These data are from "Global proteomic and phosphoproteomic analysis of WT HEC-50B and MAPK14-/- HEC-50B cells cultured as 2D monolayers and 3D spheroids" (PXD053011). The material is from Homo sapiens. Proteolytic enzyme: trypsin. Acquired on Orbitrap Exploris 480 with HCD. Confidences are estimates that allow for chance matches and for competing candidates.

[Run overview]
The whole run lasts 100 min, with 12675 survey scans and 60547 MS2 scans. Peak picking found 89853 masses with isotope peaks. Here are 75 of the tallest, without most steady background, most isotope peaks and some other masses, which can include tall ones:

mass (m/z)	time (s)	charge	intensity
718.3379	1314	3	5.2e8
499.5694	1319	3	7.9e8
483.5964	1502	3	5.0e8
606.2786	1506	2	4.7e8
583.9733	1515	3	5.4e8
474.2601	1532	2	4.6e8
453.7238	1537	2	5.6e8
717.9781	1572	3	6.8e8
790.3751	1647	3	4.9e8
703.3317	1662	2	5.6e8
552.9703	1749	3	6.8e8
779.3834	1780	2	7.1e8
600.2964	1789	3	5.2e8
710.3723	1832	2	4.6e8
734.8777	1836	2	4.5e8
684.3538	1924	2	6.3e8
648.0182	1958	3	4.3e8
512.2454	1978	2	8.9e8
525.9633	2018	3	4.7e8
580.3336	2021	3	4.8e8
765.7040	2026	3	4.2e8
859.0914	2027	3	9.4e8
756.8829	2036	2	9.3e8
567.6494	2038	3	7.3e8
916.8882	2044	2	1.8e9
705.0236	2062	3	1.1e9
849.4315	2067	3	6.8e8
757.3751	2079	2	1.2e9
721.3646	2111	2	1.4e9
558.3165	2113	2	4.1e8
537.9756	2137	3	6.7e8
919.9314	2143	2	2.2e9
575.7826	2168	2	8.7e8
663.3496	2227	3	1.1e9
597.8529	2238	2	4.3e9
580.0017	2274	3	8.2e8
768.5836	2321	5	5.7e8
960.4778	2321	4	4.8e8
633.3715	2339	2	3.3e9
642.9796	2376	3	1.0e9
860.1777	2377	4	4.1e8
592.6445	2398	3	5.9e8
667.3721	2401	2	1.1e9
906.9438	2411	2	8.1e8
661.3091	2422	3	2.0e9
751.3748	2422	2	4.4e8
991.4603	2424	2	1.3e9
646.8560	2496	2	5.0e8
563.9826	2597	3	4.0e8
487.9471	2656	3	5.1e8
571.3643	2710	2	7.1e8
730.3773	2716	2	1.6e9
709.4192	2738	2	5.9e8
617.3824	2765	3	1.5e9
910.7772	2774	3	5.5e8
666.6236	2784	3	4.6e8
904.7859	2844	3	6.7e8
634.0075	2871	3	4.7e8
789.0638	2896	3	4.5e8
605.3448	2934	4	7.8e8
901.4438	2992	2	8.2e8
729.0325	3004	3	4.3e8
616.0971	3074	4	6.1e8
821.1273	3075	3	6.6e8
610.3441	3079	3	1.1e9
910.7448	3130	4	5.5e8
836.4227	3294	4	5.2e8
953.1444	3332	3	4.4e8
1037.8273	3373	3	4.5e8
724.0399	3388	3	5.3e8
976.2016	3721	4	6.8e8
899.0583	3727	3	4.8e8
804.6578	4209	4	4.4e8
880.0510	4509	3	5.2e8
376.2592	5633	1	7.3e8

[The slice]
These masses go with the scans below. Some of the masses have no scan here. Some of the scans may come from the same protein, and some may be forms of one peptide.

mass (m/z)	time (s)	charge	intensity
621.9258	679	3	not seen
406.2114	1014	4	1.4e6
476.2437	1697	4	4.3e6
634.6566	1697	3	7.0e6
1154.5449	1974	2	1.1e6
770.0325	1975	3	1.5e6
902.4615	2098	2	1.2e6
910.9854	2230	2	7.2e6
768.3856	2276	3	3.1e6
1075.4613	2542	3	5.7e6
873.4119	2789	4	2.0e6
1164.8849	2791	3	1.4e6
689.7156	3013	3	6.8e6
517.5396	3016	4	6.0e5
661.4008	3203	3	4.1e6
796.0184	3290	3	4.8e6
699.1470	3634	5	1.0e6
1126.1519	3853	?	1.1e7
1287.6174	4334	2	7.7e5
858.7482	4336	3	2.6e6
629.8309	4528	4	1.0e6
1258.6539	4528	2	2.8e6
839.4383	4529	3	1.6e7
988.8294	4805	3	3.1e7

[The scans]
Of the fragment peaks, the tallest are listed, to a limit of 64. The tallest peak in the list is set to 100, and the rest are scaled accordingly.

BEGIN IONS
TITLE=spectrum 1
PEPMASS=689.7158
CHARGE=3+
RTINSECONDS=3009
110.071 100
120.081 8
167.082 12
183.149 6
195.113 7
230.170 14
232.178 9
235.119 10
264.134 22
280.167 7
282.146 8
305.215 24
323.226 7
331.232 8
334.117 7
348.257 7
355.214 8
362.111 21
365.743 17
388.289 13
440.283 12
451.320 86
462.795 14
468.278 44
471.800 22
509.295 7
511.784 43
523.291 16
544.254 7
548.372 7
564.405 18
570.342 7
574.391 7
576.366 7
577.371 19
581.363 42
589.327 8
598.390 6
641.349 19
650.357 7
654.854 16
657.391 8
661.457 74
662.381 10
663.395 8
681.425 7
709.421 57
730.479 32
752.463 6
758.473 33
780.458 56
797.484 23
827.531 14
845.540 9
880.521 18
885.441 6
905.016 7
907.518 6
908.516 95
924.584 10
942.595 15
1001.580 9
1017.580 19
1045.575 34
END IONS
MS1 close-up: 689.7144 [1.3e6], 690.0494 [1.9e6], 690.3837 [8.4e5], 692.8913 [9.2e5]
Peak assignments: 451.320: y1 +K[+304.2071], 564.405: y2 +I, 661.457: y3 +P, 331.232: y3^2+, 511.784: y6^2+ +PPS[+79.9663], 468.278: b1 +[+304.2071]-Y, 581.363: b2 +L, 709.421: b3 +Q, 780.458: b4 +A, 908.516: b5 +Q, 1045.575: b6 +H, 523.291: b6^2+, 730.479: y4-98, 365.743: y4-98^2+, 827.531: y5-98, 924.584: y6-98, 462.795: y6-98^2+, 654.854: b9-98^2+, 440.283: a1, 681.425: a3, 752.463: a4, 880.521: a5, 1017.580: a6, 195.113: internal PP, 235.119: internal HP, 362.111: internal PPS[+79.9663], 110.071: imm H, 305.215: whole tag
Candidate: [+304.2071]-YLQAQHPPS[+79.9663]PIK[+304.2071]
Certainty: 99%

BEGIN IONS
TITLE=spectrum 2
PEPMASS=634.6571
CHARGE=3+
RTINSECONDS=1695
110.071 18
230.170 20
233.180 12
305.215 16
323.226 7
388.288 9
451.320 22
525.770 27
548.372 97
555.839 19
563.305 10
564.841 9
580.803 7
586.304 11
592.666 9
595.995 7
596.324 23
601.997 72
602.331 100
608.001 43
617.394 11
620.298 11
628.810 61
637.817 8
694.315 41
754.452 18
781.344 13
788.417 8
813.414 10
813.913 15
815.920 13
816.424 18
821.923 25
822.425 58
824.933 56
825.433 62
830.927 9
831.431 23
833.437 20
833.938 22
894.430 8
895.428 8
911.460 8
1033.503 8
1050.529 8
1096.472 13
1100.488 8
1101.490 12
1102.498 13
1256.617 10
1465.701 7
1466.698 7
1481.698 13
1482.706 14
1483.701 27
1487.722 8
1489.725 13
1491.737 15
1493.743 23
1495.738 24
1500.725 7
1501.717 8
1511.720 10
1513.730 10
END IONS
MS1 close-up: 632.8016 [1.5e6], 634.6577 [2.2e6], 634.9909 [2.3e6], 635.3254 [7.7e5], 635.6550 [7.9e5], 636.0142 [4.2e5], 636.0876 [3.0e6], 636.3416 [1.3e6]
Peak assignments: 451.320: y1 +K[+304.2071], 548.372: y2 +P, 694.315: b3 +[+304.2071]-C[+57.0215]ND, 781.344: b4 +S, 894.430: b5 +L, 1050.529: b6 +R, 525.770: b6^2+, 617.394: y3-98, 754.452: y4-98, 555.839: y7-98^2+, 1033.503: b6-17, 1256.617: b8-98, 628.810: b8-98^2+, 601.997: precursor-98^3+, 110.071: imm H, 305.215: whole tag, 602.331: precursor-98^3+ isotope, 895.428: b5 isotope
Candidate: [+304.2071]-C[+57.0215]NDSLRHS[+79.9663]PK[+304.2071]
Certainty: 99%

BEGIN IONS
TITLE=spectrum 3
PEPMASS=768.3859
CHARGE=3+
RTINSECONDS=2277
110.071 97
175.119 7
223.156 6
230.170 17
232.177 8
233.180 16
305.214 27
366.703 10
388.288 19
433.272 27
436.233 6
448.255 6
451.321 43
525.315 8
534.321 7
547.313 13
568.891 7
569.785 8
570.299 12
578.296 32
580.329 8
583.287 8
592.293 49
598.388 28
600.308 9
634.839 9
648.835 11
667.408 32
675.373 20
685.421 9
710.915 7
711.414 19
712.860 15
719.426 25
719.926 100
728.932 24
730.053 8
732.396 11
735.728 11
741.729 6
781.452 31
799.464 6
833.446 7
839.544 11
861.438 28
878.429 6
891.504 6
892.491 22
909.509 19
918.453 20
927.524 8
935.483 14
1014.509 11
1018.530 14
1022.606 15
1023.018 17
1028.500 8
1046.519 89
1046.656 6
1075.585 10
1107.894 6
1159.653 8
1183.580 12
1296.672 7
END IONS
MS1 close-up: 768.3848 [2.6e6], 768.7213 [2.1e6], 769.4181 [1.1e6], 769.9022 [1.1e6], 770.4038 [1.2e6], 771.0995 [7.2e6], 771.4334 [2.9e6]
Peak assignments: 451.321: y1 +K[+304.2071], 598.388: y2 +F, 433.272: b1 +[+304.2071]-Q, 547.313: b2 +N, 675.373: b3 +Q, 732.396: b4 +G, 861.438: b5 +E, 918.453: b6 +G, 1046.519: b7 +Q, 1183.580: b8 +H, 592.293: b8^2+, 1296.672: b9 +L, 648.835: b9^2+, 712.860: b10^2+ +Q, 667.408: y3-98, 781.452: y4-98, 909.509: y5-98, 1022.606: y6-98, 1159.653: y7-98, 580.329: y7-98^2+, 1028.500: b7-18, 583.287: b8-18^2+, 833.446: a5, 1018.530: a7, 735.728: precursor-98^3+, 436.233: internal GQHL, 110.071: imm H, 305.214: whole tag
Candidate: [+304.2071]-QNQGEGQHLQNS[+79.9663]FK[+304.2071]
Certainty: 99%

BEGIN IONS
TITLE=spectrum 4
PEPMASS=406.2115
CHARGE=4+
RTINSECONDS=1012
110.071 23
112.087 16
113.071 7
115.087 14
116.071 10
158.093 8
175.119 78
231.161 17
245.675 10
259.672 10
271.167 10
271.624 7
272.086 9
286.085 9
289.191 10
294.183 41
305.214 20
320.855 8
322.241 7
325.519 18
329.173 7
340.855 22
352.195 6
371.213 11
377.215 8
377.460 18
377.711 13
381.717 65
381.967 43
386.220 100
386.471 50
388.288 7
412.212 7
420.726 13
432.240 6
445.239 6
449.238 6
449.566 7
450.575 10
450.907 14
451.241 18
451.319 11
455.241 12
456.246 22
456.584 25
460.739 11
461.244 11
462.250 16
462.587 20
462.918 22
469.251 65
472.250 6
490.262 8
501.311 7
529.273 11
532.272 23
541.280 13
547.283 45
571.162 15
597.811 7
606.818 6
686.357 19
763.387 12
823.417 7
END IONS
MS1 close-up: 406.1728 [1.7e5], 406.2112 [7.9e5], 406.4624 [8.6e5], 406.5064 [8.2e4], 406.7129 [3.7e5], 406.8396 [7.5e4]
Peak assignments: 175.119: y1 +R, 490.262: y4 +SLD, 547.283: y5 +G, 352.195: y6^2+ +R, 420.726: y7^2+ +H, 469.251: y8^2+ +P, 231.161: b1^2+ +[+304.2071]-R, 259.672: b2^2+ +G, 158.093: y1-17, 472.250: y4-18, 529.273: y5-18, 686.357: y6-17, 823.417: y7-17, 412.212: y7-17^2+, 460.739: y8-17^2+, 532.272: y10-98^2+, 501.311: b2-17, 294.183: b3-98^2+, 381.717: precursor-98^4+, 541.280: precursor^3+, 110.071: imm H, 112.087: imm R-17, 305.214: whole tag, 381.967: precursor-98^4+ isotope, 461.244: y8-17^2+ isotope
Candidate: [+304.2071]-RGS[+79.9663]PHRGSLDR
Certainty: 99%

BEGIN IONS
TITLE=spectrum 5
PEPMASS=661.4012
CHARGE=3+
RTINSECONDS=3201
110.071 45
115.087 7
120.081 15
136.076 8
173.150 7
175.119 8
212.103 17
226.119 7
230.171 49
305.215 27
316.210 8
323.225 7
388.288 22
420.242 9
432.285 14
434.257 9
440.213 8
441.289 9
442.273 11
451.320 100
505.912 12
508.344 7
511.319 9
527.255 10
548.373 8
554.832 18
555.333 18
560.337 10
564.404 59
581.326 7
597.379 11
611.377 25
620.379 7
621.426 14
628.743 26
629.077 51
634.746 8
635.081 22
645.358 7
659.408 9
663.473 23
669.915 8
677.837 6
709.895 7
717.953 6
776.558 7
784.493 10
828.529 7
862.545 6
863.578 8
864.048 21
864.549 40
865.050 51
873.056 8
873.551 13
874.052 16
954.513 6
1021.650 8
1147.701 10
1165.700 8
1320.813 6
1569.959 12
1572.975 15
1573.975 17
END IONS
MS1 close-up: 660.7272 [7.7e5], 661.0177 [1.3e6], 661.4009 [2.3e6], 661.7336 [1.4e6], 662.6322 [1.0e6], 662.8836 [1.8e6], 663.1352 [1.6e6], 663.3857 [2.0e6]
Peak assignments: 451.320: y1 +K[+304.2071], 564.404: y2 +L, 663.473: y3 +V, 776.558: y4 +L, 1021.650: y7 +SAS, 709.895: b8^2+, 1147.701: y9-98, 432.285: b3-98^2+, 511.319: b5-98^2+, 554.832: b6-98^2+, 611.377: b7-98^2+, 1320.813: b8-98, 628.743: precursor-98^3+, 305.215: whole tag, 555.333: b6-98^2+ isotope, 629.077: precursor-98^3+ isotope
Candidate: [+304.2071]-K[+304.2071]GS[+79.9663]SASLVLK[+304.2071]
Certainty: 85%
Other possibilities: [+304.2071]-K[+304.2071]GSS[+79.9663]ASLVLK[+304.2071], 15%

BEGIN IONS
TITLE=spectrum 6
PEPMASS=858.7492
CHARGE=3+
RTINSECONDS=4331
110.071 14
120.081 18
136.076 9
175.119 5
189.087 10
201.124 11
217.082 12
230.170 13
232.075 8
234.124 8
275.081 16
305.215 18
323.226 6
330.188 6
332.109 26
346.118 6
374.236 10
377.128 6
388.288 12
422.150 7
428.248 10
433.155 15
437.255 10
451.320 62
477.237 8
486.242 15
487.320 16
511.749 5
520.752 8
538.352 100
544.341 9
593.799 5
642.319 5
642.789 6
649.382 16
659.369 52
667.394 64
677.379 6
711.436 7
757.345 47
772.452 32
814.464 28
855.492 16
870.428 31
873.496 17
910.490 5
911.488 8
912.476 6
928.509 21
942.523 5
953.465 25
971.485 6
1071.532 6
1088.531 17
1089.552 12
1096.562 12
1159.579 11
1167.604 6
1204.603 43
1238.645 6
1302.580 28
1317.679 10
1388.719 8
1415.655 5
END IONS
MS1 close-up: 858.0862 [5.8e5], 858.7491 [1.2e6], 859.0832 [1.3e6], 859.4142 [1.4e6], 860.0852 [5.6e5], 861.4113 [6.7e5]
Peak assignments: 451.320: y1 +K[+304.2071], 538.352: y2 +S, 667.394: y3 +E, 814.464: y4 +F, 928.509: y5 +N, 1088.531: y6 +C[+57.0215], 1159.579: y7 +A, 642.319: b3 +[+304.2071]-S[+79.9663]LG, 757.345: b4 +D, 870.428: b5 +L, 971.485: b6 +T, 1302.580: b9 +SED, 1415.655: b10 +I, 649.382: y3-18, 910.490: y5-18, 911.488: y5-17, 487.320: b2-98, 544.341: b3-98, 659.369: b4-98, 772.452: b5-98, 873.496: b6-98, 953.465: b6-18, 1204.603: b9-98, 1317.679: b10-98, 1388.719: b11-98, 189.087: internal TS, 217.082: internal SE, 232.075: internal AC[+57.0215], 275.081: internal C[+57.0215]N, 332.109: internal SED, 346.118: internal AC[+57.0215]N, 422.150: internal C[+57.0215]NF, 433.155: internal TSED, 120.081: imm F, 305.215: whole tag
Candidate: [+304.2071]-S[+79.9663]LGDLTSEDIAC[+57.0215]NFESK[+304.2071]
Certainty: 99%

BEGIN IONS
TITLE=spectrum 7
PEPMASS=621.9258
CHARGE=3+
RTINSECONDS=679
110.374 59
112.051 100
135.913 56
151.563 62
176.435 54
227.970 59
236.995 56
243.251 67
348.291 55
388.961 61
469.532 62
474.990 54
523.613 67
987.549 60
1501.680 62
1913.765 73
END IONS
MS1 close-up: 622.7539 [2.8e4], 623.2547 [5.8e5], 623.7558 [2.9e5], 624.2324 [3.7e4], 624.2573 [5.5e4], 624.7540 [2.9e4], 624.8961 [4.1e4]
Peak assignments: -
Candidate: not identified

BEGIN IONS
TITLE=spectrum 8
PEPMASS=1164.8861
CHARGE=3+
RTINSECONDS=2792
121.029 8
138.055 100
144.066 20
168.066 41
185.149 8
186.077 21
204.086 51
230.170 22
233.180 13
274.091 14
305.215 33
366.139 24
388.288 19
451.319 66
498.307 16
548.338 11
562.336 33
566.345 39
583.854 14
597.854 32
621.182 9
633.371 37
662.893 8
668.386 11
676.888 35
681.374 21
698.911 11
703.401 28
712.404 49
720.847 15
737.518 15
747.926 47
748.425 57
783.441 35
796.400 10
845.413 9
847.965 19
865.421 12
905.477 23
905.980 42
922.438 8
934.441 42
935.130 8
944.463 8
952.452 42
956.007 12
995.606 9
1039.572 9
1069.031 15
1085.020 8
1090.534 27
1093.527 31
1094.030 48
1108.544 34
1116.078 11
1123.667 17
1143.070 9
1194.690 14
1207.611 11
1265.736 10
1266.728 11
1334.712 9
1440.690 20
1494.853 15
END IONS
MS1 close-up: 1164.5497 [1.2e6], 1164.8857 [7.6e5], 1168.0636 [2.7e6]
Peak assignments: 451.319: y1 +K[+304.2071], 566.345: y2 +D, 681.374: y3 +D, 796.400: y4 +D, 737.518: b1 +[+304.2071]-K[+304.2071], 995.606: b3 +EE, 498.307: b3^2+, 1123.667: b4 +Q, 562.336: b4^2+, 1194.690: b5 +A, 597.854: b5^2+, 1265.736: b6 +A, 633.371: b6^2+, 676.888: b7^2+ +S, 712.404: b8^2+ +A, 1494.853: b9 +A, 747.926: b9^2+, 783.441: b10^2+ +A, 847.965: b11^2+ +E, 905.477: b12^2+ +D, 956.007: b13^2+ +T, 1093.527: b15^2+ +C[+57.0215]D, 1143.070: b16^2+ +V, 548.338: y2-18, 865.421: y5-98, 952.452: y6-98, 1108.544: y8-98, 1207.611: y9-98, 668.386: b7-17^2+, 703.401: b8-18^2+, 1085.020: b15-17^2+, 305.215: whole tag, 748.425: b9^2+ isotope, 905.980: b12^2+ isotope, 1094.030: b15^2+ isotope
Candidate: [+304.2071]-K[+304.2071]EEQAASAAAEDTC[+57.0215]DVGVSS[+79.9663]DDDK[+304.2071] as its M+2 isotope
Certainty: 95%

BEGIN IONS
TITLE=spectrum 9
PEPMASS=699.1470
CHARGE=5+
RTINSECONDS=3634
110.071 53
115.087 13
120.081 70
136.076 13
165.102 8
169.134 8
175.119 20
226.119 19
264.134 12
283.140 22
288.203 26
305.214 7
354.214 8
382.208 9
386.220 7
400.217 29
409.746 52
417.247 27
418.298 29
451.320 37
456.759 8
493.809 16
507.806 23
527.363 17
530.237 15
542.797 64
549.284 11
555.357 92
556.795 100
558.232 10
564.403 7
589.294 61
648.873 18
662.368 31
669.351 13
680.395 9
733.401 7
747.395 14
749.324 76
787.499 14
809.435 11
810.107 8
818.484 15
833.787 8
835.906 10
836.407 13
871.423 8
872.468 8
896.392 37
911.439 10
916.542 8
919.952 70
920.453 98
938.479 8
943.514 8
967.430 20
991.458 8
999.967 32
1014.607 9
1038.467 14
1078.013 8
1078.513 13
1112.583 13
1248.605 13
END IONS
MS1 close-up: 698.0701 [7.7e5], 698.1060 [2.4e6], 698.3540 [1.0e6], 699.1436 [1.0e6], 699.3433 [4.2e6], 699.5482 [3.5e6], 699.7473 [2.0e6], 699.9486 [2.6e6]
Peak assignments: 175.119: y1 +R, 288.203: y2 +L, 417.247: y3 +E, 589.294: y5 +GD, 749.324: y6 +C[+57.0215], 896.392: y7 +F, 967.430: y8 +A, 1038.467: y9 +A, 1248.605: y11 +PL, 835.906: y14^2+ +HRE, 871.423: y15^2+ +A, 919.952: y16^2+ +P, 999.967: y17^2+ +C[+57.0215], 1078.013: y19^2+ +GV, 418.298: b1 +[+304.2071]-L, 555.357: b2 +H, 1112.583: b7, 556.795: b7^2+, 669.351: b9^2+ +PQ, 747.395: b11^2+ +GV, 400.217: y3-17, 991.458: y17-17^2+, 818.484: b5-98, 409.746: b5-98^2+, 1014.607: b7-98, 507.806: b7-98^2+, 648.873: b10-98^2+, 527.363: a2, 226.119: internal PQ, 283.140: internal PQG, 382.208: internal VPQG, 558.232: internal PPS[+79.9663]PV, 110.071: imm H, 120.081: imm F, 305.214: whole tag, 836.407: y14^2+ isotope, 920.453: y16^2+ isotope, 1078.513: y19^2+ isotope
Candidate: [+304.2071]-LHPPS[+79.9663]PVPQGVC[+57.0215]PAHREPLAAFC[+57.0215]GDELR
Certainty: 99%

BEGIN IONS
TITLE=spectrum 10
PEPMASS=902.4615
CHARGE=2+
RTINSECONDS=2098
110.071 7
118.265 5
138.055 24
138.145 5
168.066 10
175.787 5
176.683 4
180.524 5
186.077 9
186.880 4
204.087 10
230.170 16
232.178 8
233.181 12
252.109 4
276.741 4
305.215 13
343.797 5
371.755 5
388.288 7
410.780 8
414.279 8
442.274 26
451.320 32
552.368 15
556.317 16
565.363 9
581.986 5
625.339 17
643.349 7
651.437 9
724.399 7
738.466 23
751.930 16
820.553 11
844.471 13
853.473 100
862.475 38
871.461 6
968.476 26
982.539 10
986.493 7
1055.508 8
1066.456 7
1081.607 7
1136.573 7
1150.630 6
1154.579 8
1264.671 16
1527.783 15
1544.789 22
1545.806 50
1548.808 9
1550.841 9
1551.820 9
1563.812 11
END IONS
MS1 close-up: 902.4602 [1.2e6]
Peak assignments: 451.320: y1 +K[+304.2071], 552.368: y2 +T, 651.437: y3 +V, 738.466: y4 +S, 982.539: y6 +ED, 1081.607: y7 +V, 442.274: b1 +[+304.2071]-H, 556.317: b2 +N, 1066.456: b6, 1150.630: y8-98, 1264.671: y9-98, 625.339: b3-98, 968.476: b6-98, 1055.508: b7-98, 1154.579: b8-98, 414.279: a1, 853.473: precursor-98^2+, 110.071: imm H, 305.215: whole tag
Candidate: [+304.2071]-HNS[+79.9663]VEDSVTK[+304.2071]
Certainty: 98%

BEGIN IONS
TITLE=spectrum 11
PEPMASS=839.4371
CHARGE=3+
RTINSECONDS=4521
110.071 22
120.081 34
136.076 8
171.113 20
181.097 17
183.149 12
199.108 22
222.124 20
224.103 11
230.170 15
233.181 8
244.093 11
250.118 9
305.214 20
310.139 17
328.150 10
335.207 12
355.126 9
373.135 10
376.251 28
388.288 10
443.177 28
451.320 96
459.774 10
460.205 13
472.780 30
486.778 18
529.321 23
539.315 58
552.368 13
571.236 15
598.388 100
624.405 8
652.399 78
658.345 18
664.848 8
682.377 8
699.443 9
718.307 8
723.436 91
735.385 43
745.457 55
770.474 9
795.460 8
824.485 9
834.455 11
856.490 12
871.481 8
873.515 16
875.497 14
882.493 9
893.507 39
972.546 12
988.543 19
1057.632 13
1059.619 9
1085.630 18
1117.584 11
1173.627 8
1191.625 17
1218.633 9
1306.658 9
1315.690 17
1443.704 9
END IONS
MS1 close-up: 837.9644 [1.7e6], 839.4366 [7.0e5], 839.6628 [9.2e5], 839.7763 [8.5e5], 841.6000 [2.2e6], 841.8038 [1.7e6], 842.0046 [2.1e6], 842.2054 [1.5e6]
Peak assignments: 451.320: y1 +K[+304.2071], 598.388: y2 +F, 745.457: y3 +F, 873.515: y4 +Q, 988.543: y5 +D, 1117.584: y6 +E, 1218.633: y7 +T, 1315.690: y8 +P, 658.345: y8^2+, 376.251: b1 +[+304.2071]-A, 539.315: b2 +Y, 652.399: b3 +L, 723.436: b4 +A, 824.485: b5 +T, 856.490: y4-17, 893.507: b6-98, 624.405: a3, 171.113: internal PT-28, 181.097: internal PT-18, 199.108: internal PT, 244.093: internal DQ, 310.139: internal PTE-18, 328.150: internal PTE, 355.126: internal EDQ-18, 373.135: internal EDQ, 443.177: internal PTED, 571.236: internal PTEDQ, 718.307: internal PTEDQF, 120.081: imm F, 136.076: imm Y, 305.214: whole tag
Candidate: [+304.2071]-AYLATS[+79.9663]PIPTEDQFFK[+304.2071]
Certainty: 99%

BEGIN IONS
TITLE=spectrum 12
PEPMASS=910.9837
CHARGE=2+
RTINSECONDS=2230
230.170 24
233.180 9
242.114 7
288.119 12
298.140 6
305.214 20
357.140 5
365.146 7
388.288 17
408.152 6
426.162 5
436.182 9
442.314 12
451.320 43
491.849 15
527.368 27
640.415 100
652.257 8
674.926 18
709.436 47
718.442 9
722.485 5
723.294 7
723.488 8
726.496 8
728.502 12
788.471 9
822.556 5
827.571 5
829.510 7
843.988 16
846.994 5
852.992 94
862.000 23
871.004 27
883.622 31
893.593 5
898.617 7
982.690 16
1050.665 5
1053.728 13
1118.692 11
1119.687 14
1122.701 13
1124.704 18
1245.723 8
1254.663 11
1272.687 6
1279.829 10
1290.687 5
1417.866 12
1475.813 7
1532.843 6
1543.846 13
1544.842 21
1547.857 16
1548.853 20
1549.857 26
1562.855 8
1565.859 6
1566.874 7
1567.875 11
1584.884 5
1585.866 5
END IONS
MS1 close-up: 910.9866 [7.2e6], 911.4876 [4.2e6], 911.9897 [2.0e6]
Peak assignments: 451.320: y1 +K[+304.2071], 883.622: y2 +K[+304.2071], 982.690: y3 +V, 1053.728: y4 +A, 1279.829: y6 +PE, 640.415: y6^2+, 288.119: b3 +[+42.0106]-SGT, 674.926: y7-98^2+, 718.442: y8-98^2+, 357.140: b4-18, 862.000: precursor-98^2+, 298.140: internal PEA, 829.510: internal PEAVK[+304.2071], 305.214: whole tag
Candidate: [+42.0106]-SGTSS[+79.9663]PEAVK[+304.2071]K[+304.2071]
Certainty: 95%

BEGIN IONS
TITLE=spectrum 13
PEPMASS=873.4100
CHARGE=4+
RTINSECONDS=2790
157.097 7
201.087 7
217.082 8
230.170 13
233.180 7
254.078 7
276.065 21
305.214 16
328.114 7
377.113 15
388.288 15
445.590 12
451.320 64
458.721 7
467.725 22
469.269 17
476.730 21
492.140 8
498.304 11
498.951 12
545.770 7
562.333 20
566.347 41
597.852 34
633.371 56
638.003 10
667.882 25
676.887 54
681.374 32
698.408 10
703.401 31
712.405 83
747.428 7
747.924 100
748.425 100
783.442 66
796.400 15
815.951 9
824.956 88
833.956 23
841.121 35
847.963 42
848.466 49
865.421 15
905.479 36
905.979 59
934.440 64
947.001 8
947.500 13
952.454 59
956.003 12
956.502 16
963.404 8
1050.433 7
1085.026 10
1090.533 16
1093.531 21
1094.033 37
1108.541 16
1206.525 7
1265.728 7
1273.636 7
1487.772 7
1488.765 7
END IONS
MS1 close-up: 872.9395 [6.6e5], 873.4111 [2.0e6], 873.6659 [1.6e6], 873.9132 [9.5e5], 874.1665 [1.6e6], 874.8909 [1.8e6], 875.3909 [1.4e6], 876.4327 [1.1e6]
Peak assignments: 451.320: y1 +K[+304.2071], 566.347: y2 +D, 681.374: y3 +D, 796.400: y4 +D, 963.404: y5 +S[+79.9663], 1050.433: y6 +S, 1206.525: y8 +GV, 498.304: b3^2+ +[+304.2071]-K[+304.2071]EE, 562.333: b4^2+ +Q, 597.852: b5^2+ +A, 1265.728: b6 +A, 633.371: b6^2+, 676.887: b7^2+ +S, 712.405: b8^2+ +A, 747.924: b9^2+ +A, 783.442: b10^2+ +A, 847.963: b11^2+ +E, 905.479: b12^2+ +D, 956.003: b13^2+ +T, 1093.531: b15^2+ +C[+57.0215]D, 865.421: y5-98, 952.454: y6-98, 476.730: y6-98^2+, 1108.541: y8-98, 667.882: b7-18^2+, 703.401: b8-18^2+, 947.001: b13-18^2+, 1085.026: b15-17^2+, 157.097: internal VG, 201.087: internal AE, 217.082: internal DT, 276.065: internal C[+57.0215]D, 377.113: internal DTC[+57.0215], 492.140: internal DTC[+57.0215]D, 305.214: whole tag, 748.425: b9^2+ isotope, 848.466: b11^2+ isotope, 905.979: b12^2+ isotope, 947.500: b13-18^2+ isotope, 956.502: b13^2+ isotope, 1094.033: b15^2+ isotope
Candidate: [+304.2071]-K[+304.2071]EEQAASAAAEDTC[+57.0215]DVGVSS[+79.9663]DDDK[+304.2071]
Certainty: 90%

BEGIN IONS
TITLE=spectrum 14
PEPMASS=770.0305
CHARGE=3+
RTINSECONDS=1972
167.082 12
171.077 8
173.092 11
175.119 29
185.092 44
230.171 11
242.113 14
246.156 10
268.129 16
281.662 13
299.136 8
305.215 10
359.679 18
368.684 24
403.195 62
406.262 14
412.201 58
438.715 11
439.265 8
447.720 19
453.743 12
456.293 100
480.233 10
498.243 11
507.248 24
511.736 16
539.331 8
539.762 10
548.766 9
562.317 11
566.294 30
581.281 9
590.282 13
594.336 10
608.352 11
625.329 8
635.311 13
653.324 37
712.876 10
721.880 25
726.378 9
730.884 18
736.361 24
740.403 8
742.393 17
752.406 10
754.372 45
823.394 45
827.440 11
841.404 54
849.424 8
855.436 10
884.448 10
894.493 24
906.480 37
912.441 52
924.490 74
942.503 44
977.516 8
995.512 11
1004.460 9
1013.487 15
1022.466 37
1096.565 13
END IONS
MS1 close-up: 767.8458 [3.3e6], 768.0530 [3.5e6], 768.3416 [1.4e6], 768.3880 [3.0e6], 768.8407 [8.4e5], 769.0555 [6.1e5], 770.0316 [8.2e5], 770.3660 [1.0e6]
Peak assignments: 175.119: y1 +R, 246.156: y2 +A, 456.293: y4 +PI, 1022.466: y9, 511.736: y9^2+, 406.262: b1 +[+304.2071]-T, 566.294: b2 +C[+57.0215], 653.324: b3 +S, 754.372: b4 +T, 841.404: b5 +S, 912.441: b6 +A, 1013.487: b7 +T, 439.265: y4-17, 539.331: y5-98, 740.403: y7-98, 827.440: y8-98, 924.490: y9-98, 1004.460: y9-18, 1096.565: y11-98, 635.311: b3-18, 736.361: b4-18, 823.394: b5-18, 625.329: a3, 726.378: a4, 884.448: a6, 167.082: internal PS-18, 173.092: internal AT, 185.092: internal PS, 299.136: internal PSN, 305.215: whole tag
Candidate: [+304.2071]-TC[+57.0215]STSATTTAPSNST[+79.9663]PIAR
Certainty: 90%
Other possibilities: [+304.2071]-TC[+57.0215]STSATTTAPSNS[+79.9663]TPIAR, 10%

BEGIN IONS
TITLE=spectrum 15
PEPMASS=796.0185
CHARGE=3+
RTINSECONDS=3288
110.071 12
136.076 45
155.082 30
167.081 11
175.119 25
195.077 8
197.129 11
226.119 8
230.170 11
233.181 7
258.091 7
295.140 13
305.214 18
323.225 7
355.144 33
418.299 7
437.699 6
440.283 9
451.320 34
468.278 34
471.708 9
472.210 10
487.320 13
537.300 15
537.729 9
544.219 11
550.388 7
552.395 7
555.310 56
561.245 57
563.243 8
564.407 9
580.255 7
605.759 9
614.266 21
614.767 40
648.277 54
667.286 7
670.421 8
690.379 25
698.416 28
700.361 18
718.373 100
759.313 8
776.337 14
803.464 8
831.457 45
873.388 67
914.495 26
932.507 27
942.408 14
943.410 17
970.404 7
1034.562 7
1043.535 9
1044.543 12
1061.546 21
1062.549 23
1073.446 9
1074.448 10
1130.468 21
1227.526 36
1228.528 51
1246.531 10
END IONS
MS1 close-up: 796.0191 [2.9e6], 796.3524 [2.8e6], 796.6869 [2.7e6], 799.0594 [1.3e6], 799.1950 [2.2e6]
Peak assignments: 175.119: y1 +R, 561.245: y4 +PC[+57.0215]E, 648.277: y5 +S, 776.337: y6 +Q, 873.388: y7 +P, 468.278: b1 +[+304.2071]-Y, 555.310: b2 +S, 718.373: b3 +Y, 831.457: b4 +L, 932.507: b5 +T, 1061.546: b6 +E, 544.219: y4-17, 759.313: y6-17, 942.408: y8-98, 471.708: y8-98^2+, 1073.446: y9-98, 1130.468: y10-98, 1227.526: y11-98, 614.266: y11-98^2+, 537.300: b2-18, 700.361: b3-18, 914.495: b5-18, 1043.535: b6-18, 440.283: a1, 690.379: a3, 803.464: a4, 155.082: internal PG, 226.119: internal PQ, 258.091: internal PC[+57.0215], 136.076: imm Y, 305.214: whole tag, 472.210: y8-98^2+ isotope, 943.410: y8-98 isotope, 1044.543: b6-18 isotope, 1062.549: b6 isotope, 1074.448: y9-98 isotope, 1228.528: y11-98 isotope
Candidate: [+304.2071]-YSYLTEPGMS[+79.9663]PQSPC[+57.0215]ER
Certainty: 99%

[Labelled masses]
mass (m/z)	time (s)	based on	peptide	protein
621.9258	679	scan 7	not assigned	-
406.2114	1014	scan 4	[+304.2071]-RGS[+79.9663]PHRGSLDR	CCDC88C
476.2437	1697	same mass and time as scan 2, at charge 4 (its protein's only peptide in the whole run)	[+304.2071]-C[+57.0215]NDSLRHS[+79.9663]PK[+304.2071]	SMCHD1 (rests on one peptide)
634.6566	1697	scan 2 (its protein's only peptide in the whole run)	[+304.2071]-C[+57.0215]NDSLRHS[+79.9663]PK[+304.2071]	SMCHD1 (rests on one peptide)
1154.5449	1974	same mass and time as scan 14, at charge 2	[+304.2071]-TC[+57.0215]STSATTTAPSNST[+79.9663]PIAR (site uncertain)	CCDC88C
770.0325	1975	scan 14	[+304.2071]-TC[+57.0215]STSATTTAPSNST[+79.9663]PIAR (site uncertain)	CCDC88C
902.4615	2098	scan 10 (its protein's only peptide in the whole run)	[+304.2071]-HNS[+79.9663]VEDSVTK[+304.2071]	CCNT1 (rests on one peptide)
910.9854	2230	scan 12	[+42.0106]-SGTSS[+79.9663]PEAVK[+304.2071]K[+304.2071]	MON2
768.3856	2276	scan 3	[+304.2071]-QNQGEGQHLQNS[+79.9663]FK[+304.2071]	CCDC88C
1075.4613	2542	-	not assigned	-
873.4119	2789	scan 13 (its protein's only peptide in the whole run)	[+304.2071]-K[+304.2071]EEQAASAAAEDTC[+57.0215]DVGVSS[+79.9663]DDDK[+304.2071]	LPIN2 (rests on one peptide)
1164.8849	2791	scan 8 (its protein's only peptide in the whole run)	[+304.2071]-K[+304.2071]EEQAASAAAEDTC[+57.0215]DVGVSS[+79.9663]DDDK[+304.2071] as its M+2 isotope	LPIN2 (rests on one peptide)
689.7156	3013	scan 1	[+304.2071]-YLQAQHPPS[+79.9663]PIK[+304.2071]	CCDC88C
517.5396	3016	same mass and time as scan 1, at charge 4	[+304.2071]-YLQAQHPPS[+79.9663]PIK[+304.2071]	CCDC88C
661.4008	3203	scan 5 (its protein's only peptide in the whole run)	[+304.2071]-K[+304.2071]GS[+79.9663]SASLVLK[+304.2071] (site uncertain)	SLC25A3 (rests on one peptide)
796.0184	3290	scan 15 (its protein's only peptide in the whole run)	[+304.2071]-YSYLTEPGMS[+79.9663]PQSPC[+57.0215]ER	ANK3 (or a close relative) (rests on one peptide)
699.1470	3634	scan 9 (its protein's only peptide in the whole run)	[+304.2071]-LHPPS[+79.9663]PVPQGVC[+57.0215]PAHREPLAAFC[+57.0215]GDELR	TRIM11 (rests on one peptide)
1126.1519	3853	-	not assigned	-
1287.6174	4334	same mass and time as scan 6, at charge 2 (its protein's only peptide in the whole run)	[+304.2071]-S[+79.9663]LGDLTSEDIAC[+57.0215]NFESK[+304.2071]	PLCH1 (rests on one peptide)
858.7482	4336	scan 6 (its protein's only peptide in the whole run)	[+304.2071]-S[+79.9663]LGDLTSEDIAC[+57.0215]NFESK[+304.2071]	PLCH1 (rests on one peptide)
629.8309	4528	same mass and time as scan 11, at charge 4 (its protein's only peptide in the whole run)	[+304.2071]-AYLATS[+79.9663]PIPTEDQFFK[+304.2071]	LPIN2 (rests on one peptide)
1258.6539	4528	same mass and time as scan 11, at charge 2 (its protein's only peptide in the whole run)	[+304.2071]-AYLATS[+79.9663]PIPTEDQFFK[+304.2071]	LPIN2 (rests on one peptide)
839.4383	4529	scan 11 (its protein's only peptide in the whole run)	[+304.2071]-AYLATS[+79.9663]PIPTEDQFFK[+304.2071]	LPIN2 (rests on one peptide)
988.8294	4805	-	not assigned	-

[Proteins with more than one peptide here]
- Scans 1, 3, 4 and 14: 4 peptides of Protein Daple (CCDC88C, Q9P219). These scans cover residues 219-230, 1012-1025, 1489-1499 and 1519-1537 of its 2028 residues.
- Scans 8, 11 and 13: 2 peptides of Phosphatidate phosphatase LPIN2 (LPIN2, Q92539). These scans cover residues 101-116 and 168-191 of its 896 residues.